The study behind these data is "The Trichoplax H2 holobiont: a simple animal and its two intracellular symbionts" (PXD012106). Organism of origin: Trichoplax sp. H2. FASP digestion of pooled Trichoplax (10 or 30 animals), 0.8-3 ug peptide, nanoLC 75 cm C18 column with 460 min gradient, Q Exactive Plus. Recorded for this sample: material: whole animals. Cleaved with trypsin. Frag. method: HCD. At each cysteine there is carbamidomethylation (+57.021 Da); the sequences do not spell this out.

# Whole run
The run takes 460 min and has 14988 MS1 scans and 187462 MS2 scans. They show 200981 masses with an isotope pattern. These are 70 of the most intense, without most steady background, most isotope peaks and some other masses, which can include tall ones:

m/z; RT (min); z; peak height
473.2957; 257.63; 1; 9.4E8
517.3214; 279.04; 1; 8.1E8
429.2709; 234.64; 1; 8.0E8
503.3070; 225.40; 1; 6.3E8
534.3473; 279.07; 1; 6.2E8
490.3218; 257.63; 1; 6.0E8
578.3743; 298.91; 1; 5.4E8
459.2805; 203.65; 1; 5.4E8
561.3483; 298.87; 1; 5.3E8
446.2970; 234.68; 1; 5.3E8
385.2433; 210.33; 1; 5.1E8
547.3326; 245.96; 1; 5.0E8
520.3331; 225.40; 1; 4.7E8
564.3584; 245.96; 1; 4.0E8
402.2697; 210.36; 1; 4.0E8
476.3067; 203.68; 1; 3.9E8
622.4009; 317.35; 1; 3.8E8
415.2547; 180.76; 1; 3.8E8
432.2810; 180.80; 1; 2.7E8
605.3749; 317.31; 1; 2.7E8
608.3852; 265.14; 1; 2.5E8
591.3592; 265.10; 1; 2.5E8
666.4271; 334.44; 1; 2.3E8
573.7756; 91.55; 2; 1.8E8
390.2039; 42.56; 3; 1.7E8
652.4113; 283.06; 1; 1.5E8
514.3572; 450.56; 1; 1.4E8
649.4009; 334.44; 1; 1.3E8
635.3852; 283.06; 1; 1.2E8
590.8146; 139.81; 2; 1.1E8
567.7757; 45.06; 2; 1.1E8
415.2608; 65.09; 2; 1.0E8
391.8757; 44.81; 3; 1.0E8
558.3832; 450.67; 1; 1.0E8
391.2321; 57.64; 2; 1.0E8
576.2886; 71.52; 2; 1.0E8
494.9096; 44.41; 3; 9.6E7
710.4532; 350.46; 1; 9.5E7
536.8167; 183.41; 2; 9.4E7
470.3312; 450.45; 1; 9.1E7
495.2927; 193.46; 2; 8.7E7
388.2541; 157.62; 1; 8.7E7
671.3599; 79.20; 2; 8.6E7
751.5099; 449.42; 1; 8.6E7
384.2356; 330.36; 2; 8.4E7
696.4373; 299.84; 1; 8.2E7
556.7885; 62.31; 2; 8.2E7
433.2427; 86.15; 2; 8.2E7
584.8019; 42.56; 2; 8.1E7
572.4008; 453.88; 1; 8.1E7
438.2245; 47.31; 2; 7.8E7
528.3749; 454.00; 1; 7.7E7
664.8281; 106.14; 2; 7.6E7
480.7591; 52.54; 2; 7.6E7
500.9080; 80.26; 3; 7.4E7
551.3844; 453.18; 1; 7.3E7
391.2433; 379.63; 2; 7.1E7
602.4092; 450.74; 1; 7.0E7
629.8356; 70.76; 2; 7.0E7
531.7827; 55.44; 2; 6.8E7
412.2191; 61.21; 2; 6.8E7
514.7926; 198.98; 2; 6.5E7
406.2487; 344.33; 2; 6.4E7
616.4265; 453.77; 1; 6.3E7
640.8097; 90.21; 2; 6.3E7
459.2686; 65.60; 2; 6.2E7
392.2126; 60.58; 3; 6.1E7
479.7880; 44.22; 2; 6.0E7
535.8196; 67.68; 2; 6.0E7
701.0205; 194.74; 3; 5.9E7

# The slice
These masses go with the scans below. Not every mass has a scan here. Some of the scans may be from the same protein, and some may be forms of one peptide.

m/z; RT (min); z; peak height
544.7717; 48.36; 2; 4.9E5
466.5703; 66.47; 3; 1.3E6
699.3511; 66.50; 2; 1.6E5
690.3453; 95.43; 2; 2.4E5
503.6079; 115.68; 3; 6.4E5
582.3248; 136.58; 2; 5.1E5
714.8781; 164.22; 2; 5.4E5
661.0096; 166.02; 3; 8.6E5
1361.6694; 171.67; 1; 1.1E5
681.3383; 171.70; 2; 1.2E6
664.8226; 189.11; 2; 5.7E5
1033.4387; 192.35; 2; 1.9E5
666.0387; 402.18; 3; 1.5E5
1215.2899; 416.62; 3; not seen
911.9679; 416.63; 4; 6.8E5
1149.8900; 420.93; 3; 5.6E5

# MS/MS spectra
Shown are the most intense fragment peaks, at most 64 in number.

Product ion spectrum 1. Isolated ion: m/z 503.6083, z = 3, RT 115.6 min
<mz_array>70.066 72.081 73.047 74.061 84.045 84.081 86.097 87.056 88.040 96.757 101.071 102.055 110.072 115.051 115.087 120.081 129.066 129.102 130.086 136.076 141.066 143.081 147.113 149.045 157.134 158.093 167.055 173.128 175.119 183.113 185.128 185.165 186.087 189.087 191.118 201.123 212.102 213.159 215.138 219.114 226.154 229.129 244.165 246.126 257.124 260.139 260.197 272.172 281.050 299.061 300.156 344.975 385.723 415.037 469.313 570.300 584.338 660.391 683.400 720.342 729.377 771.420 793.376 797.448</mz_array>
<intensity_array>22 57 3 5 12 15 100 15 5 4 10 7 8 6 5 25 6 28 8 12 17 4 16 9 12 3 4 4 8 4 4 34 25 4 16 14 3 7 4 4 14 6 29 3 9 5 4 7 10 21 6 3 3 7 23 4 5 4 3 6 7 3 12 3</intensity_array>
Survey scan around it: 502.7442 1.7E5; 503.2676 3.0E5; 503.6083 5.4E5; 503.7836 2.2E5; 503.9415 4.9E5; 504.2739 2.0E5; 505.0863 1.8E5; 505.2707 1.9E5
Interpreted peaks: [(86.097, "L/I immonium"), (72.081, "V immonium"), (244.165, "y2"), (129.102, "y1-H2O"), (186.087, "b3"), (469.313, "y4"), (70.066, "P immonium"), (147.113, "y1"), (87.056, "a2"), (84.081, "K-NH3 immonium"), (226.154, "y2-H2O"), (157.134, "internal AL-CO"), (101.071, "internal GA-CO"), (257.124, "b4"), (130.086, "y1-NH3"), (129.066, "internal GA"), (115.051, "b2"), (300.156, "internal ALD"), (229.129, "a4"), (88.040, "D immonium"), (74.061, "y1(2+)"), (115.087, "internal AA-CO"), (584.338, "y5"), (143.081, "internal AA"), (185.128, "internal AL"), (570.300, "y10(2+)"), (797.448, "y7"), (158.093, "a3"), (683.400, "y6")]
Shortlist:
* GGAALDLNNVDPKPK 99%
From: AAA+ ATPase domain-containing protein (TRIADDRAFT_56504, B3RYB9, Trichoplax adhaerens)

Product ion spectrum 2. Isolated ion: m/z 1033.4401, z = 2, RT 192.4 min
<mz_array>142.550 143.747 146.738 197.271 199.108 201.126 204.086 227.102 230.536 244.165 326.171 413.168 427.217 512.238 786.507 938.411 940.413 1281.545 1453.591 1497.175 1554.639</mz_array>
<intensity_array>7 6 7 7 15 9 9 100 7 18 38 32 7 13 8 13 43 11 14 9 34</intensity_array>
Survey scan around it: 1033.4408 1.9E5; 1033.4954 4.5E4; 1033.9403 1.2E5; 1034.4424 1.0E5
Interpreted peaks: [(227.102, "internal PE"), (940.413, "y17(2+)"), (326.171, "internal PEV"), (1554.639, "y14"), (413.168, "b4"), (244.165, "y2"), (199.108, "internal TP"), (1453.591, "y13"), (512.238, "b5"), (938.411, "y8"), (1281.545, "y11"), (427.217, "internal PEVT")]
Shortlist:
* DAPEVTGDEVDDSDFETPK 90%
From: AAA+ ATPase domain-containing protein (TRIADDRAFT_56504, B3RYB9, Trichoplax adhaerens)

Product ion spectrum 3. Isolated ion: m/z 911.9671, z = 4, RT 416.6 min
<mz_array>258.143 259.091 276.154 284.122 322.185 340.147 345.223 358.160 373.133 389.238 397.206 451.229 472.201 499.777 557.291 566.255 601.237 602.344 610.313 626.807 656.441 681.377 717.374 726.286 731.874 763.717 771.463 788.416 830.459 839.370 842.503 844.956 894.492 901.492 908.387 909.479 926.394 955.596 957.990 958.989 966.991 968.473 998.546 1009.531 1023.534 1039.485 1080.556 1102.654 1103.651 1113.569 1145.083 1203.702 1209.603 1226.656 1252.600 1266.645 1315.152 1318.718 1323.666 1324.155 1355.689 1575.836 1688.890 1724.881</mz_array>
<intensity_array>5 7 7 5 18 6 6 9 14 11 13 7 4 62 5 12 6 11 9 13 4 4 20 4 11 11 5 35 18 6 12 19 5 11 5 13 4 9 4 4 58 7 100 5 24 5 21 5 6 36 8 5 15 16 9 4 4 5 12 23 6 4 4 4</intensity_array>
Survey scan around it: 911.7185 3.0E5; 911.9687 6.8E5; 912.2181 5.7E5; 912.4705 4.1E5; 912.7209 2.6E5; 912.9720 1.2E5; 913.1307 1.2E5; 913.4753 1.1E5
Interpreted peaks: [(998.546, "y9"), (499.777, "y9(2+)"), (966.991, "b17(2+)"), (1113.569, "y10"), (788.416, "b14(2+)"), (1023.534, "b18(2+)"), (1080.556, "b19(2+)"), (717.374, "y6"), (844.956, "b15(2+)"), (830.459, "y7"), (322.185, "b3"), (1226.656, "y11"), (1209.603, "b21(2+)"), (373.133, "internal NEE"), (397.206, "internal LDPA"), (626.807, "b11(2+)"), (909.479, "b16(2+)"), (1323.666, "b23(2+)"), (566.255, "b5"), (731.874, "b13(2+)"), (389.238, "y3"), (901.492, "y8"), (763.717, "b20(3+)"), (602.344, "y5"), (1252.600, "b11"), (610.313, "internal PALDNV"), (358.160, "internal LED"), (1145.083, "b20(2+)"), (451.229, "b4"), (276.154, "y2"), (259.091, "internal EE"), (340.147, "internal LED-H2O"), (1355.689, "y12"), (839.370, "b7"), (1039.485, "b9"), (284.122, "internal DPA"), (908.387, "b8-H2O"), (557.291, "y10(2+)"), (258.143, "y2-H2O"), (681.377, "internal PLLIED"), (726.286, "b6"), (1315.152, "b23-NH3(2+)"), (1575.836, "b14"), (926.394, "b8"), (472.201, "internal EDIN"), (957.990, "b17-H2O(2+)")]
Shortlist:
* AHLEDCLSLGRPLLIEDINEELDPALDNVLEK picked at isotope +1 99%
From: AAA+ ATPase domain-containing protein (TRIADDRAFT_56504, B3RYB9, Trichoplax adhaerens)

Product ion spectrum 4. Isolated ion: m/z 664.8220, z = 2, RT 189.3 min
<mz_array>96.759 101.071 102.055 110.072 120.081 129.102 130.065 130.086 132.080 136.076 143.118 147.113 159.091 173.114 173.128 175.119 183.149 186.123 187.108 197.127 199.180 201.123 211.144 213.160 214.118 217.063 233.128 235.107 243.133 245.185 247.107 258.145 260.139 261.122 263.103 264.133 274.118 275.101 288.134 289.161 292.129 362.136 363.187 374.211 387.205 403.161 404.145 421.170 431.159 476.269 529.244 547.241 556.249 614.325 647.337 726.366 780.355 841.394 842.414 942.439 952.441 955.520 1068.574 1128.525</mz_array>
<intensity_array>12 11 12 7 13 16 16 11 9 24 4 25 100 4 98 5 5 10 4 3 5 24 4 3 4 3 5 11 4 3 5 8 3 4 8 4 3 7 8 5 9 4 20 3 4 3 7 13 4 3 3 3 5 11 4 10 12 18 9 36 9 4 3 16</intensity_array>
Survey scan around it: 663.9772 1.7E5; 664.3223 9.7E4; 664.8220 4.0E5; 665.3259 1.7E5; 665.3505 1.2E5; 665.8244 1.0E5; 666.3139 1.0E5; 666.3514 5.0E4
Interpreted peaks: [(159.091, "W immonium"), (173.128, "a2"), (942.439, "y8"), (147.113, "y1"), (201.123, "b2"), (136.076, "Y immonium"), (363.187, "y3"), (841.394, "y7"), (129.102, "y1-H2O"), (1128.525, "y9"), (102.055, "E immonium"), (130.086, "y1-NH3"), (726.366, "y6"), (288.134, "internal WT"), (258.145, "y2-H2O"), (556.249, "y9-NH3(2+)"), (387.205, "b3"), (403.161, "internal WTD"), (476.269, "y4"), (260.139, "internal WT-CO")]
Shortlist:
* SLWTDSYISEK 75%

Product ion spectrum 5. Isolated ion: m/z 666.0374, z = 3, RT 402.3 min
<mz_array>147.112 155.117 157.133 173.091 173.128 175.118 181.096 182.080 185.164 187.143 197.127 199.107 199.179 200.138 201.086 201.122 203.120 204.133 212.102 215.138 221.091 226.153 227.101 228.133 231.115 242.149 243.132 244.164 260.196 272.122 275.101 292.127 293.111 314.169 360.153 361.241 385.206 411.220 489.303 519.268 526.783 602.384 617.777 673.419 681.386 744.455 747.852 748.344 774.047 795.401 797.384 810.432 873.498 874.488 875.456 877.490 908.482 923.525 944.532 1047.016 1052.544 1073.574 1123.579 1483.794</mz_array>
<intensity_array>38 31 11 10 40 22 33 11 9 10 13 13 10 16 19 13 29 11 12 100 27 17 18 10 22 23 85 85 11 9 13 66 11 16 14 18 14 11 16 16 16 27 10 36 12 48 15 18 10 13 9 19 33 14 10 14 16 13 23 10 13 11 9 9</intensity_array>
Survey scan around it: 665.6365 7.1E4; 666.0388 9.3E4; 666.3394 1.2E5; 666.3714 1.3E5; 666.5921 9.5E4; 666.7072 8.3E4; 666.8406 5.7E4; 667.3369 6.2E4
Interpreted peaks: [(215.138, "a2"), (243.132, "b2"), (744.455, "y7"), (147.112, "y1"), (673.419, "y6"), (873.498, "y8"), (602.384, "y5"), (944.532, "y9"), (242.149, "internal LQ"), (201.086, "internal EA"), (361.241, "y3"), (226.153, "internal KP"), (489.303, "y4"), (314.169, "b3"), (526.783, "b10(2+)"), (200.138, "internal AK"), (877.490, "y17(2+)"), (385.206, "b4"), (1052.544, "b10"), (923.525, "b9"), (681.386, "b7"), (260.196, "y2"), (1073.574, "y10"), (411.220, "internal PALE"), (173.091, "internal EA-CO"), (1123.579, "b11"), (272.122, "internal EAA"), (1483.794, "y14")]
Shortlist:
* LEAAKPALEEAEAALQTIK 98%
From: AAA+ ATPase domain-containing protein (TRIADDRAFT_56504, B3RYB9, Trichoplax adhaerens)

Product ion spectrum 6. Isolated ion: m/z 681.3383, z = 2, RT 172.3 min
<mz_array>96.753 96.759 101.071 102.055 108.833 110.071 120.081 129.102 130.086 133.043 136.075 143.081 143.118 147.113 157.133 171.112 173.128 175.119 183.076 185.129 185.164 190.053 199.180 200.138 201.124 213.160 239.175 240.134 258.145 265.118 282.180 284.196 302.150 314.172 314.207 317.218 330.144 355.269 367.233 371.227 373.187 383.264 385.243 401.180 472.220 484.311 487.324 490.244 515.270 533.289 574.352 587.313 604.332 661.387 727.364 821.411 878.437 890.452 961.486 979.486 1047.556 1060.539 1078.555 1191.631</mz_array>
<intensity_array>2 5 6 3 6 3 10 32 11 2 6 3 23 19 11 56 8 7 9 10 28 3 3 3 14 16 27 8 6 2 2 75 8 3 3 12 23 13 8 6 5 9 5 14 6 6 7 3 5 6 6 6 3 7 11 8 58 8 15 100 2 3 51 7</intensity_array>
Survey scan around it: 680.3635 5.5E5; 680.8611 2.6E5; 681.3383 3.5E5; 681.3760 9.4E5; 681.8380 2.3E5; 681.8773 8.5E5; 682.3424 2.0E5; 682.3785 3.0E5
Interpreted peaks: [(129.102, "y1-H2O"), (330.144, "b3"), (147.113, "y1"), (961.486, "y10"), (401.180, "b4"), (130.086, "y1-NH3"), (120.081, "F immonium"), (890.452, "y9"), (302.150, "a3"), (472.220, "b5"), (101.071, "Q immonium"), (533.289, "y5"), (587.313, "y6-NH3"), (258.145, "y2-H2O"), (373.187, "a4"), (102.055, "E immonium"), (604.332, "y6")]
Shortlist:
* [Gln->pyro-Glu]-QFAAANATAGTVEK 90%
From: Uncharacterized protein (TRIADDRAFT_63638, B3RNN0, Trichoplax adhaerens)

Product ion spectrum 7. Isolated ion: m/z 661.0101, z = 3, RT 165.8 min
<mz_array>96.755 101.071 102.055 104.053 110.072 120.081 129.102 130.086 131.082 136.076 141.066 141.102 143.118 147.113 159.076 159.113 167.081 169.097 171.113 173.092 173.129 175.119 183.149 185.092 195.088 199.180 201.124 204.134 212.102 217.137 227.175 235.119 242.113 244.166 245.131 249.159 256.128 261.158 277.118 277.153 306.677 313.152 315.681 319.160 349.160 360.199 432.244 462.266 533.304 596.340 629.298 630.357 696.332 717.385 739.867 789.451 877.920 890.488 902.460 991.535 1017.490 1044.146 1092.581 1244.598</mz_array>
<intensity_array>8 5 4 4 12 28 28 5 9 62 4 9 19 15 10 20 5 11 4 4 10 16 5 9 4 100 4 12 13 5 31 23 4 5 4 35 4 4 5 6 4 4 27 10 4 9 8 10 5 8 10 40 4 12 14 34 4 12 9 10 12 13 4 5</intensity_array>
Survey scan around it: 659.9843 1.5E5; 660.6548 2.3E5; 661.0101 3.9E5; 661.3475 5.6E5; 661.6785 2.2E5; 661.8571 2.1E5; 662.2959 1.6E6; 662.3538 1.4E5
Interpreted peaks: [(199.180, "a2"), (630.357, "y6"), (227.175, "b2"), (120.081, "F immonium"), (315.681, "y6(2+)"), (175.119, "y1"), (739.867, "y14(2+)"), (1017.490, "y10"), (110.072, "H immonium"), (717.385, "y7"), (462.266, "y4"), (902.460, "y9"), (360.199, "b6-H2O(2+)"), (533.304, "y5"), (256.128, "internal ASP"), (877.920, "y16(2+)"), (349.160, "internal PHN"), (102.055, "E immonium"), (306.677, "y6-H2O(2+)")]
Shortlist:
* IIFEPHNIDNASPATVSR 99%
From: AAA+ ATPase domain-containing protein (TRIADDRAFT_56504, B3RYB9, Trichoplax adhaerens)

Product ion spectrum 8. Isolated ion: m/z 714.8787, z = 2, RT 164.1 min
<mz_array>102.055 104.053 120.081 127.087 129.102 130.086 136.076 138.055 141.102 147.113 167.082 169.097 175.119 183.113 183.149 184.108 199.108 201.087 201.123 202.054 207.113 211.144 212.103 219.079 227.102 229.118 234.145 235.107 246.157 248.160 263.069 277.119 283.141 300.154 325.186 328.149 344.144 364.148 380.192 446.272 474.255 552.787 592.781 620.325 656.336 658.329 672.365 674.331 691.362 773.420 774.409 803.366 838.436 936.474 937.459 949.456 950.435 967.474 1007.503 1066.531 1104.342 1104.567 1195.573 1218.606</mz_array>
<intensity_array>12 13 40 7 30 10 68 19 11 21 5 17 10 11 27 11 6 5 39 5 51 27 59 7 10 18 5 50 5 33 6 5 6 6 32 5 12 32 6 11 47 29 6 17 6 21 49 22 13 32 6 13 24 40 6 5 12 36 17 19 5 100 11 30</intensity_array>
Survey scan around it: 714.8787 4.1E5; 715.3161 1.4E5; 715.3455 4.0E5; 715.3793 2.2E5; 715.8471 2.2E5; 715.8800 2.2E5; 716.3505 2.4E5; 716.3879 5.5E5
Interpreted peaks: [(1104.567, "y10"), (136.076, "Y immonium"), (672.365, "y6"), (936.474, "y8"), (773.420, "y7"), (325.186, "b3"), (1218.606, "y11"), (552.787, "y10(2+)"), (211.144, "b2"), (183.149, "a2"), (658.329, "y12(2+)"), (1007.503, "y9"), (102.055, "E immonium"), (446.272, "y4"), (175.119, "y1"), (656.336, "b6"), (283.141, "internal NPA"), (380.192, "internal PNPA"), (328.149, "internal TPE"), (246.157, "y2")]
Shortlist:
* LPNPAYTPEISAR 99%
From: AAA+ ATPase domain-containing protein (TRIADDRAFT_56504, B3RYB9, Trichoplax adhaerens)
Looks chimeric with: YAEVEFATVDASK, 2+, precursor 715.35. Ions: y1 147.113, y2 234.145, b2 235.107, b3 364.148, y6 620.325, y7 691.362, y9 967.474, y10 1066.531, y11 1195.573

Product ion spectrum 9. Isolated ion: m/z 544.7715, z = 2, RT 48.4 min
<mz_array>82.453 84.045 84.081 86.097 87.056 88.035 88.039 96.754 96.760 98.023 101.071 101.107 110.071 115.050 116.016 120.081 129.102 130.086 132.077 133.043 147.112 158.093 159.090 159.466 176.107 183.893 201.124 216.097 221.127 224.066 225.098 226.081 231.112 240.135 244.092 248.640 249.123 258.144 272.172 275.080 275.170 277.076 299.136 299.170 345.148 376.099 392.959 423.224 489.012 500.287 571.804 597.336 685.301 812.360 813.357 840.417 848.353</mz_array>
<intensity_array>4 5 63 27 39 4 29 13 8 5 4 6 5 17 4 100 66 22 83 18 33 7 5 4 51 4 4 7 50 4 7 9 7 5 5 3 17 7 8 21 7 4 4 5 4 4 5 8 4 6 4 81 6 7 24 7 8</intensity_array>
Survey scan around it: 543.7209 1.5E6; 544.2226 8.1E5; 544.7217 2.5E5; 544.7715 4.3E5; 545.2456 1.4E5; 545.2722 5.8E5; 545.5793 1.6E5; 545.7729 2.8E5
Interpreted peaks: [(120.081, "F immonium"), (597.336, "y6"), (129.102, "y1-H2O"), (84.081, "K-NH3 immonium"), (221.127, "a2"), (87.056, "N immonium"), (147.112, "y1"), (130.086, "y1-NH3"), (249.123, "b2"), (231.112, "b2-H2O"), (275.170, "y3"), (258.144, "y3-NH3"), (840.417, "y8"), (101.107, "K immonium"), (299.170, "y6(2+)"), (84.045, "E-H2O immonium"), (101.071, "Q immonium"), (201.124, "y2-NH3")]
Shortlist:
* FTNEPPQGAK 99%
From: AAA+ ATPase domain-containing protein (TRIADDRAFT_56504, B3RYB9, Trichoplax adhaerens)

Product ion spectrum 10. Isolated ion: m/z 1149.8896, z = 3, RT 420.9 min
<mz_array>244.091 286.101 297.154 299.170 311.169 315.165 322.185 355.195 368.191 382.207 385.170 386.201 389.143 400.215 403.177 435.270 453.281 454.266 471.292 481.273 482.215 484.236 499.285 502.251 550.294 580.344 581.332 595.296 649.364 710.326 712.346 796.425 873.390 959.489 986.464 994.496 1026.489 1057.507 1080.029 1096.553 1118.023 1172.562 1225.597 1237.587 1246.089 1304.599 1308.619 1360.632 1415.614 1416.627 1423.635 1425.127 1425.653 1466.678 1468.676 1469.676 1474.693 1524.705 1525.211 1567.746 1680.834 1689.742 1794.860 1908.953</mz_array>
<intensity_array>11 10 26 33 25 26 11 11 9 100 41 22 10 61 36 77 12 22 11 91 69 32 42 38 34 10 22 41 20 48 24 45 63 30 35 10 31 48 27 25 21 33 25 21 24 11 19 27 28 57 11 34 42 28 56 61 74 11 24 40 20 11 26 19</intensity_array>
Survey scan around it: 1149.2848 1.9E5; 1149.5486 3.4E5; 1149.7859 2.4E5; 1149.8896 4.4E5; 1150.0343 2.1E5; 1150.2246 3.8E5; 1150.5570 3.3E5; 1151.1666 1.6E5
Interpreted peaks: [(382.207, "b4-H2O"), (481.273, "b5-H2O"), (435.270, "y3"), (1474.693, "y24(2+)"), (400.215, "b4"), (1469.676, "y11 M+1"), (1416.627, "y23-NH3(2+)"), (1468.676, "y11"), (796.425, "y6"), (499.285, "b5"), (1567.746, "y12"), (550.294, "y4"), (1172.562, "y19(2+)"), (299.170, "b3"), (959.489, "y7"), (1360.632, "y22(2+)"), (315.165, "internal NTV"), (297.154, "internal NTV-H2O"), (1794.860, "y14"), (1096.553, "y8"), (1225.597, "y9"), (1246.089, "y20(2+)"), (581.332, "b6-NH3"), (1237.587, "y20-NH3(2+)"), (1680.834, "y13"), (649.364, "y5"), (471.292, "a5"), (244.091, "internal EN"), (580.344, "b6-H2O")]
Shortlist:
* ALNTVVENDFGESYLNLVNEEHYFVDFLR picked at isotope +1 99%
From: AAA+ ATPase domain-containing protein (TRIADDRAFT_56504, B3RYB9, Trichoplax adhaerens)

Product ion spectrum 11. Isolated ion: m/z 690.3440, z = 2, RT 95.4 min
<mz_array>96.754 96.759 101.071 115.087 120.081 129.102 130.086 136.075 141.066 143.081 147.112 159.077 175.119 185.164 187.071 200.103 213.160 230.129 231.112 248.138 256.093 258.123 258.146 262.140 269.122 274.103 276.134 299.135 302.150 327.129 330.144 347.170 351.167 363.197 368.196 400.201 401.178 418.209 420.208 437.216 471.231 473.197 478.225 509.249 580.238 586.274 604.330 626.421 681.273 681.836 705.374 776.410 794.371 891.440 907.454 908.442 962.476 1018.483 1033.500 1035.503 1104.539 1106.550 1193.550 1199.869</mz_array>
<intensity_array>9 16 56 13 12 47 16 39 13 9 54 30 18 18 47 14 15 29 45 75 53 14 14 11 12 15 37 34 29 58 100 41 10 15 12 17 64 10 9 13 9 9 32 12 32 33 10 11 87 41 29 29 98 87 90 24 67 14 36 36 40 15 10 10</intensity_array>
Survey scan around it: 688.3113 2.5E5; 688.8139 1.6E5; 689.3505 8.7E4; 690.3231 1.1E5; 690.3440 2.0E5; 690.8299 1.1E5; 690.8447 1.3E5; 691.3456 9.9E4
Interpreted peaks: [(330.144, "b3-NH3"), (891.440, "y9"), (248.138, "a2"), (962.476, "y10"), (401.178, "b4-NH3"), (101.071, "a1"), (147.112, "y1"), (129.102, "y1-H2O"), (187.071, "internal AN[Deamidated]"), (681.836, "p-NH3(2+)"), (347.170, "b3"), (1104.539, "b12"), (276.134, "b2"), (1033.500, "y11"), (159.077, "internal GT"), (776.410, "y8"), (705.374, "y7"), (400.201, "b4-H2O"), (130.086, "y1-NH3"), (258.123, "b2-H2O"), (258.146, "y2-H2O"), (115.087, "internal AA-CO"), (141.066, "internal GT-H2O"), (437.216, "y9-H2O(2+)"), (120.081, "F immonium"), (604.330, "y6"), (418.209, "b4"), (471.231, "b5-H2O"), (143.081, "internal AA")]
Shortlist:
* QFAAAN[Deamidated]ATAGTVEK 99%
From: Uncharacterized protein (TRIADDRAFT_63638, B3RNN0, Trichoplax adhaerens)

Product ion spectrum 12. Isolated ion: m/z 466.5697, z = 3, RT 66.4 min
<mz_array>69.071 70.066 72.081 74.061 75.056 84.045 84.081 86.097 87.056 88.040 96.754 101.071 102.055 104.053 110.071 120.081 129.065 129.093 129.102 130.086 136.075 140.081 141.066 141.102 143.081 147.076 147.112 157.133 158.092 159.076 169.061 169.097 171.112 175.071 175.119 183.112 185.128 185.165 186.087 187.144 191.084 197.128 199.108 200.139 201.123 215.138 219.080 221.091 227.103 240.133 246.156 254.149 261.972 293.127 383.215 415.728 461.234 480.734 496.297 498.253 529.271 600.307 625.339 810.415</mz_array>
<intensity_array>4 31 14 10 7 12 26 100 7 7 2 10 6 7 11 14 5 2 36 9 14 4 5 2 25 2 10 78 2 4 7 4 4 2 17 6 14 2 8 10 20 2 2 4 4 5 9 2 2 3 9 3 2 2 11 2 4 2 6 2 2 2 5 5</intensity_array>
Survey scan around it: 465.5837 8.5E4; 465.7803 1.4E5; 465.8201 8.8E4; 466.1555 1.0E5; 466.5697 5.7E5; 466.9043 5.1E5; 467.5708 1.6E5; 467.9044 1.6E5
Interpreted peaks: [(86.097, "L/I immonium"), (157.133, "a2"), (191.084, "internal SM-CO"), (175.119, "y1"), (185.128, "b2"), (84.045, "E-H2O immonium"), (383.215, "y3"), (110.071, "H immonium"), (101.071, "Q immonium"), (219.080, "internal SM"), (246.156, "y2"), (186.087, "internal GQ"), (104.053, "M immonium"), (496.297, "y4"), (102.055, "E immonium"), (183.112, "internal IS-H2O"), (625.339, "y5"), (810.415, "y7"), (201.123, "internal IS"), (461.234, "y8-NH3(2+)"), (254.149, "b3-H2O"), (158.092, "y1-NH3"), (498.253, "y9(2+)")]
Shortlist:
* AISMGQGQEIHAR 99%
From: AAA+ ATPase domain-containing protein (TRIADDRAFT_56504, B3RYB9, Trichoplax adhaerens)

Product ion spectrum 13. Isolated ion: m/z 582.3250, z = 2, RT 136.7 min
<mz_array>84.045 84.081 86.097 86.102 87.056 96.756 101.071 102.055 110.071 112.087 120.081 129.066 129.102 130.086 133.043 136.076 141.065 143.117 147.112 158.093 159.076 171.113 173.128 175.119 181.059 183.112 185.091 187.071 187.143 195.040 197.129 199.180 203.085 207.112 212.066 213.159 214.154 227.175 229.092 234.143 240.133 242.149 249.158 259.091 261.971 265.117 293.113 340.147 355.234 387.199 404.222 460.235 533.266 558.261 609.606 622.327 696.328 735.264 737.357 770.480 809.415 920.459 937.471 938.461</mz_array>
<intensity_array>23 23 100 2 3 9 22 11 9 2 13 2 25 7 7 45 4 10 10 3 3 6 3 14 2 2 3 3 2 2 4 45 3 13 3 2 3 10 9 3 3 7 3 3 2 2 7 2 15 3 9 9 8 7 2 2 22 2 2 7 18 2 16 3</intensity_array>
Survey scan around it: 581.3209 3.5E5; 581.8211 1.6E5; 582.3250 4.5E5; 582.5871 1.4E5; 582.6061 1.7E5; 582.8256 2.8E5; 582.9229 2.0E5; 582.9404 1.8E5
Interpreted peaks: [(86.097, "L/I immonium"), (199.180, "a2"), (136.076, "Y immonium"), (84.045, "E-H2O immonium"), (696.328, "y5"), (101.071, "Q immonium"), (809.415, "y6"), (937.471, "y7"), (355.234, "b3"), (175.119, "y1"), (102.055, "E immonium"), (227.175, "b2"), (460.235, "y7-H2O(2+)"), (404.222, "y3"), (533.266, "y4"), (242.149, "internal IQ"), (293.113, "internal YE"), (158.093, "y1-NH3"), (387.199, "y3-NH3"), (214.154, "internal IQ-CO"), (265.117, "internal YE-CO"), (112.087, "R-NH3 immonium")]
Shortlist:
* LIQLYETQR 99%
From: AAA+ ATPase domain-containing protein (TRIADDRAFT_56504, B3RYB9, Trichoplax adhaerens)

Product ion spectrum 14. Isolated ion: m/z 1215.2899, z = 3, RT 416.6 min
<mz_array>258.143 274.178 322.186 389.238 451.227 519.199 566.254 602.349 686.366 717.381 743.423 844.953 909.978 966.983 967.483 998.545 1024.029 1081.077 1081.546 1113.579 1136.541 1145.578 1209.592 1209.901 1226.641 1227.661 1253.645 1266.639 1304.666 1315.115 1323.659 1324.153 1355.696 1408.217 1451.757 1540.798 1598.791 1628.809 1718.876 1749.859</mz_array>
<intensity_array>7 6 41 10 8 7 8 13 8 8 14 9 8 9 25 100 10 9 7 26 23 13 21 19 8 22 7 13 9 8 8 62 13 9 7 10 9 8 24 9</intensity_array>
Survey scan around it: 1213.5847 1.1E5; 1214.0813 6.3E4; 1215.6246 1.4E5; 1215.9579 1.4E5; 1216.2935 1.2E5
Interpreted peaks: [(998.545, "y9"), (322.186, "b3"), (1113.579, "y10"), (1136.541, "b20-NH3(2+)"), (1209.592, "b21(2+)"), (1355.696, "y12"), (602.349, "y5"), (389.238, "y3"), (844.953, "b15(2+)"), (966.983, "b17(2+)"), (1598.791, "y14"), (1323.659, "b23(2+)"), (1226.641, "y11"), (717.381, "y6"), (566.254, "b5"), (451.227, "b4"), (1315.115, "b23-NH3(2+)"), (258.143, "y2-H2O")]
Shortlist:
* AHLEDCLSLGRPLLIEDINEELDPALDNVLEK 90%
From: AAA+ ATPase domain-containing protein (TRIADDRAFT_56504, B3RYB9, Trichoplax adhaerens)

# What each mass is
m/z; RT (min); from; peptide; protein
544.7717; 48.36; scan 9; FTNEPPQGAK; AAA+ ATPase domain-containing protein (B3RYB9)
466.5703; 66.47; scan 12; AISMGQGQEIHAR; AAA+ ATPase domain-containing protein (B3RYB9)
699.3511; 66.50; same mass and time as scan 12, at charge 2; AISMGQGQEIHAR; AAA+ ATPase domain-containing protein (B3RYB9)
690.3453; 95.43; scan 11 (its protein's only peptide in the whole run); QFAAAN[Deamidated]ATAGTVEK; Uncharacterized protein (B3RNN0) (rests on one peptide)
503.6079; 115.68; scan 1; GGAALDLNNVDPKPK; AAA+ ATPase domain-containing protein (B3RYB9)
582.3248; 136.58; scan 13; LIQLYETQR; AAA+ ATPase domain-containing protein (B3RYB9)
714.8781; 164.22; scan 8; LPNPAYTPEISAR; AAA+ ATPase domain-containing protein (B3RYB9)
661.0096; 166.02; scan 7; IIFEPHNIDNASPATVSR; AAA+ ATPase domain-containing protein (B3RYB9)
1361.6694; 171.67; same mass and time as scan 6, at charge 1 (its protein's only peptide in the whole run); [Gln->pyro-Glu]-QFAAANATAGTVEK; Uncharacterized protein (B3RNN0) (rests on one peptide)
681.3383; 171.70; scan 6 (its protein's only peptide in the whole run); [Gln->pyro-Glu]-QFAAANATAGTVEK; Uncharacterized protein (B3RNN0) (rests on one peptide)
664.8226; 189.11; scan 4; SLWTDSYISEK (uncertain); -
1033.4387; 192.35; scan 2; DAPEVTGDEVDDSDFETPK; AAA+ ATPase domain-containing protein (B3RYB9)
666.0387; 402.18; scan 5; LEAAKPALEEAEAALQTIK; AAA+ ATPase domain-containing protein (B3RYB9)
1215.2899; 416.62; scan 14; AHLEDCLSLGRPLLIEDINEELDPALDNVLEK; AAA+ ATPase domain-containing protein (B3RYB9)
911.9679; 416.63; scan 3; AHLEDCLSLGRPLLIEDINEELDPALDNVLEK picked at isotope +1; AAA+ ATPase domain-containing protein (B3RYB9)
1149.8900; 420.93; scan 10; ALNTVVENDFGESYLNLVNEEHYFVDFLR picked at isotope +1; AAA+ ATPase domain-containing protein (B3RYB9)

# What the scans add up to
- Scans 1, 2, 3, 5, 7, 8, 9, 10, 12, 13 and 14: 10 peptides of AAA+ ATPase domain-containing protein (TRIADDRAFT_56504, B3RYB9, Trichoplax adhaerens). These scans cover residues 2180-2188, 2310-2327, 2780-2827, 3216-3234, 3567-3598, 3630-3642, 3853-3867, 4004-4016 and 4081-4090 of its 4533 residues.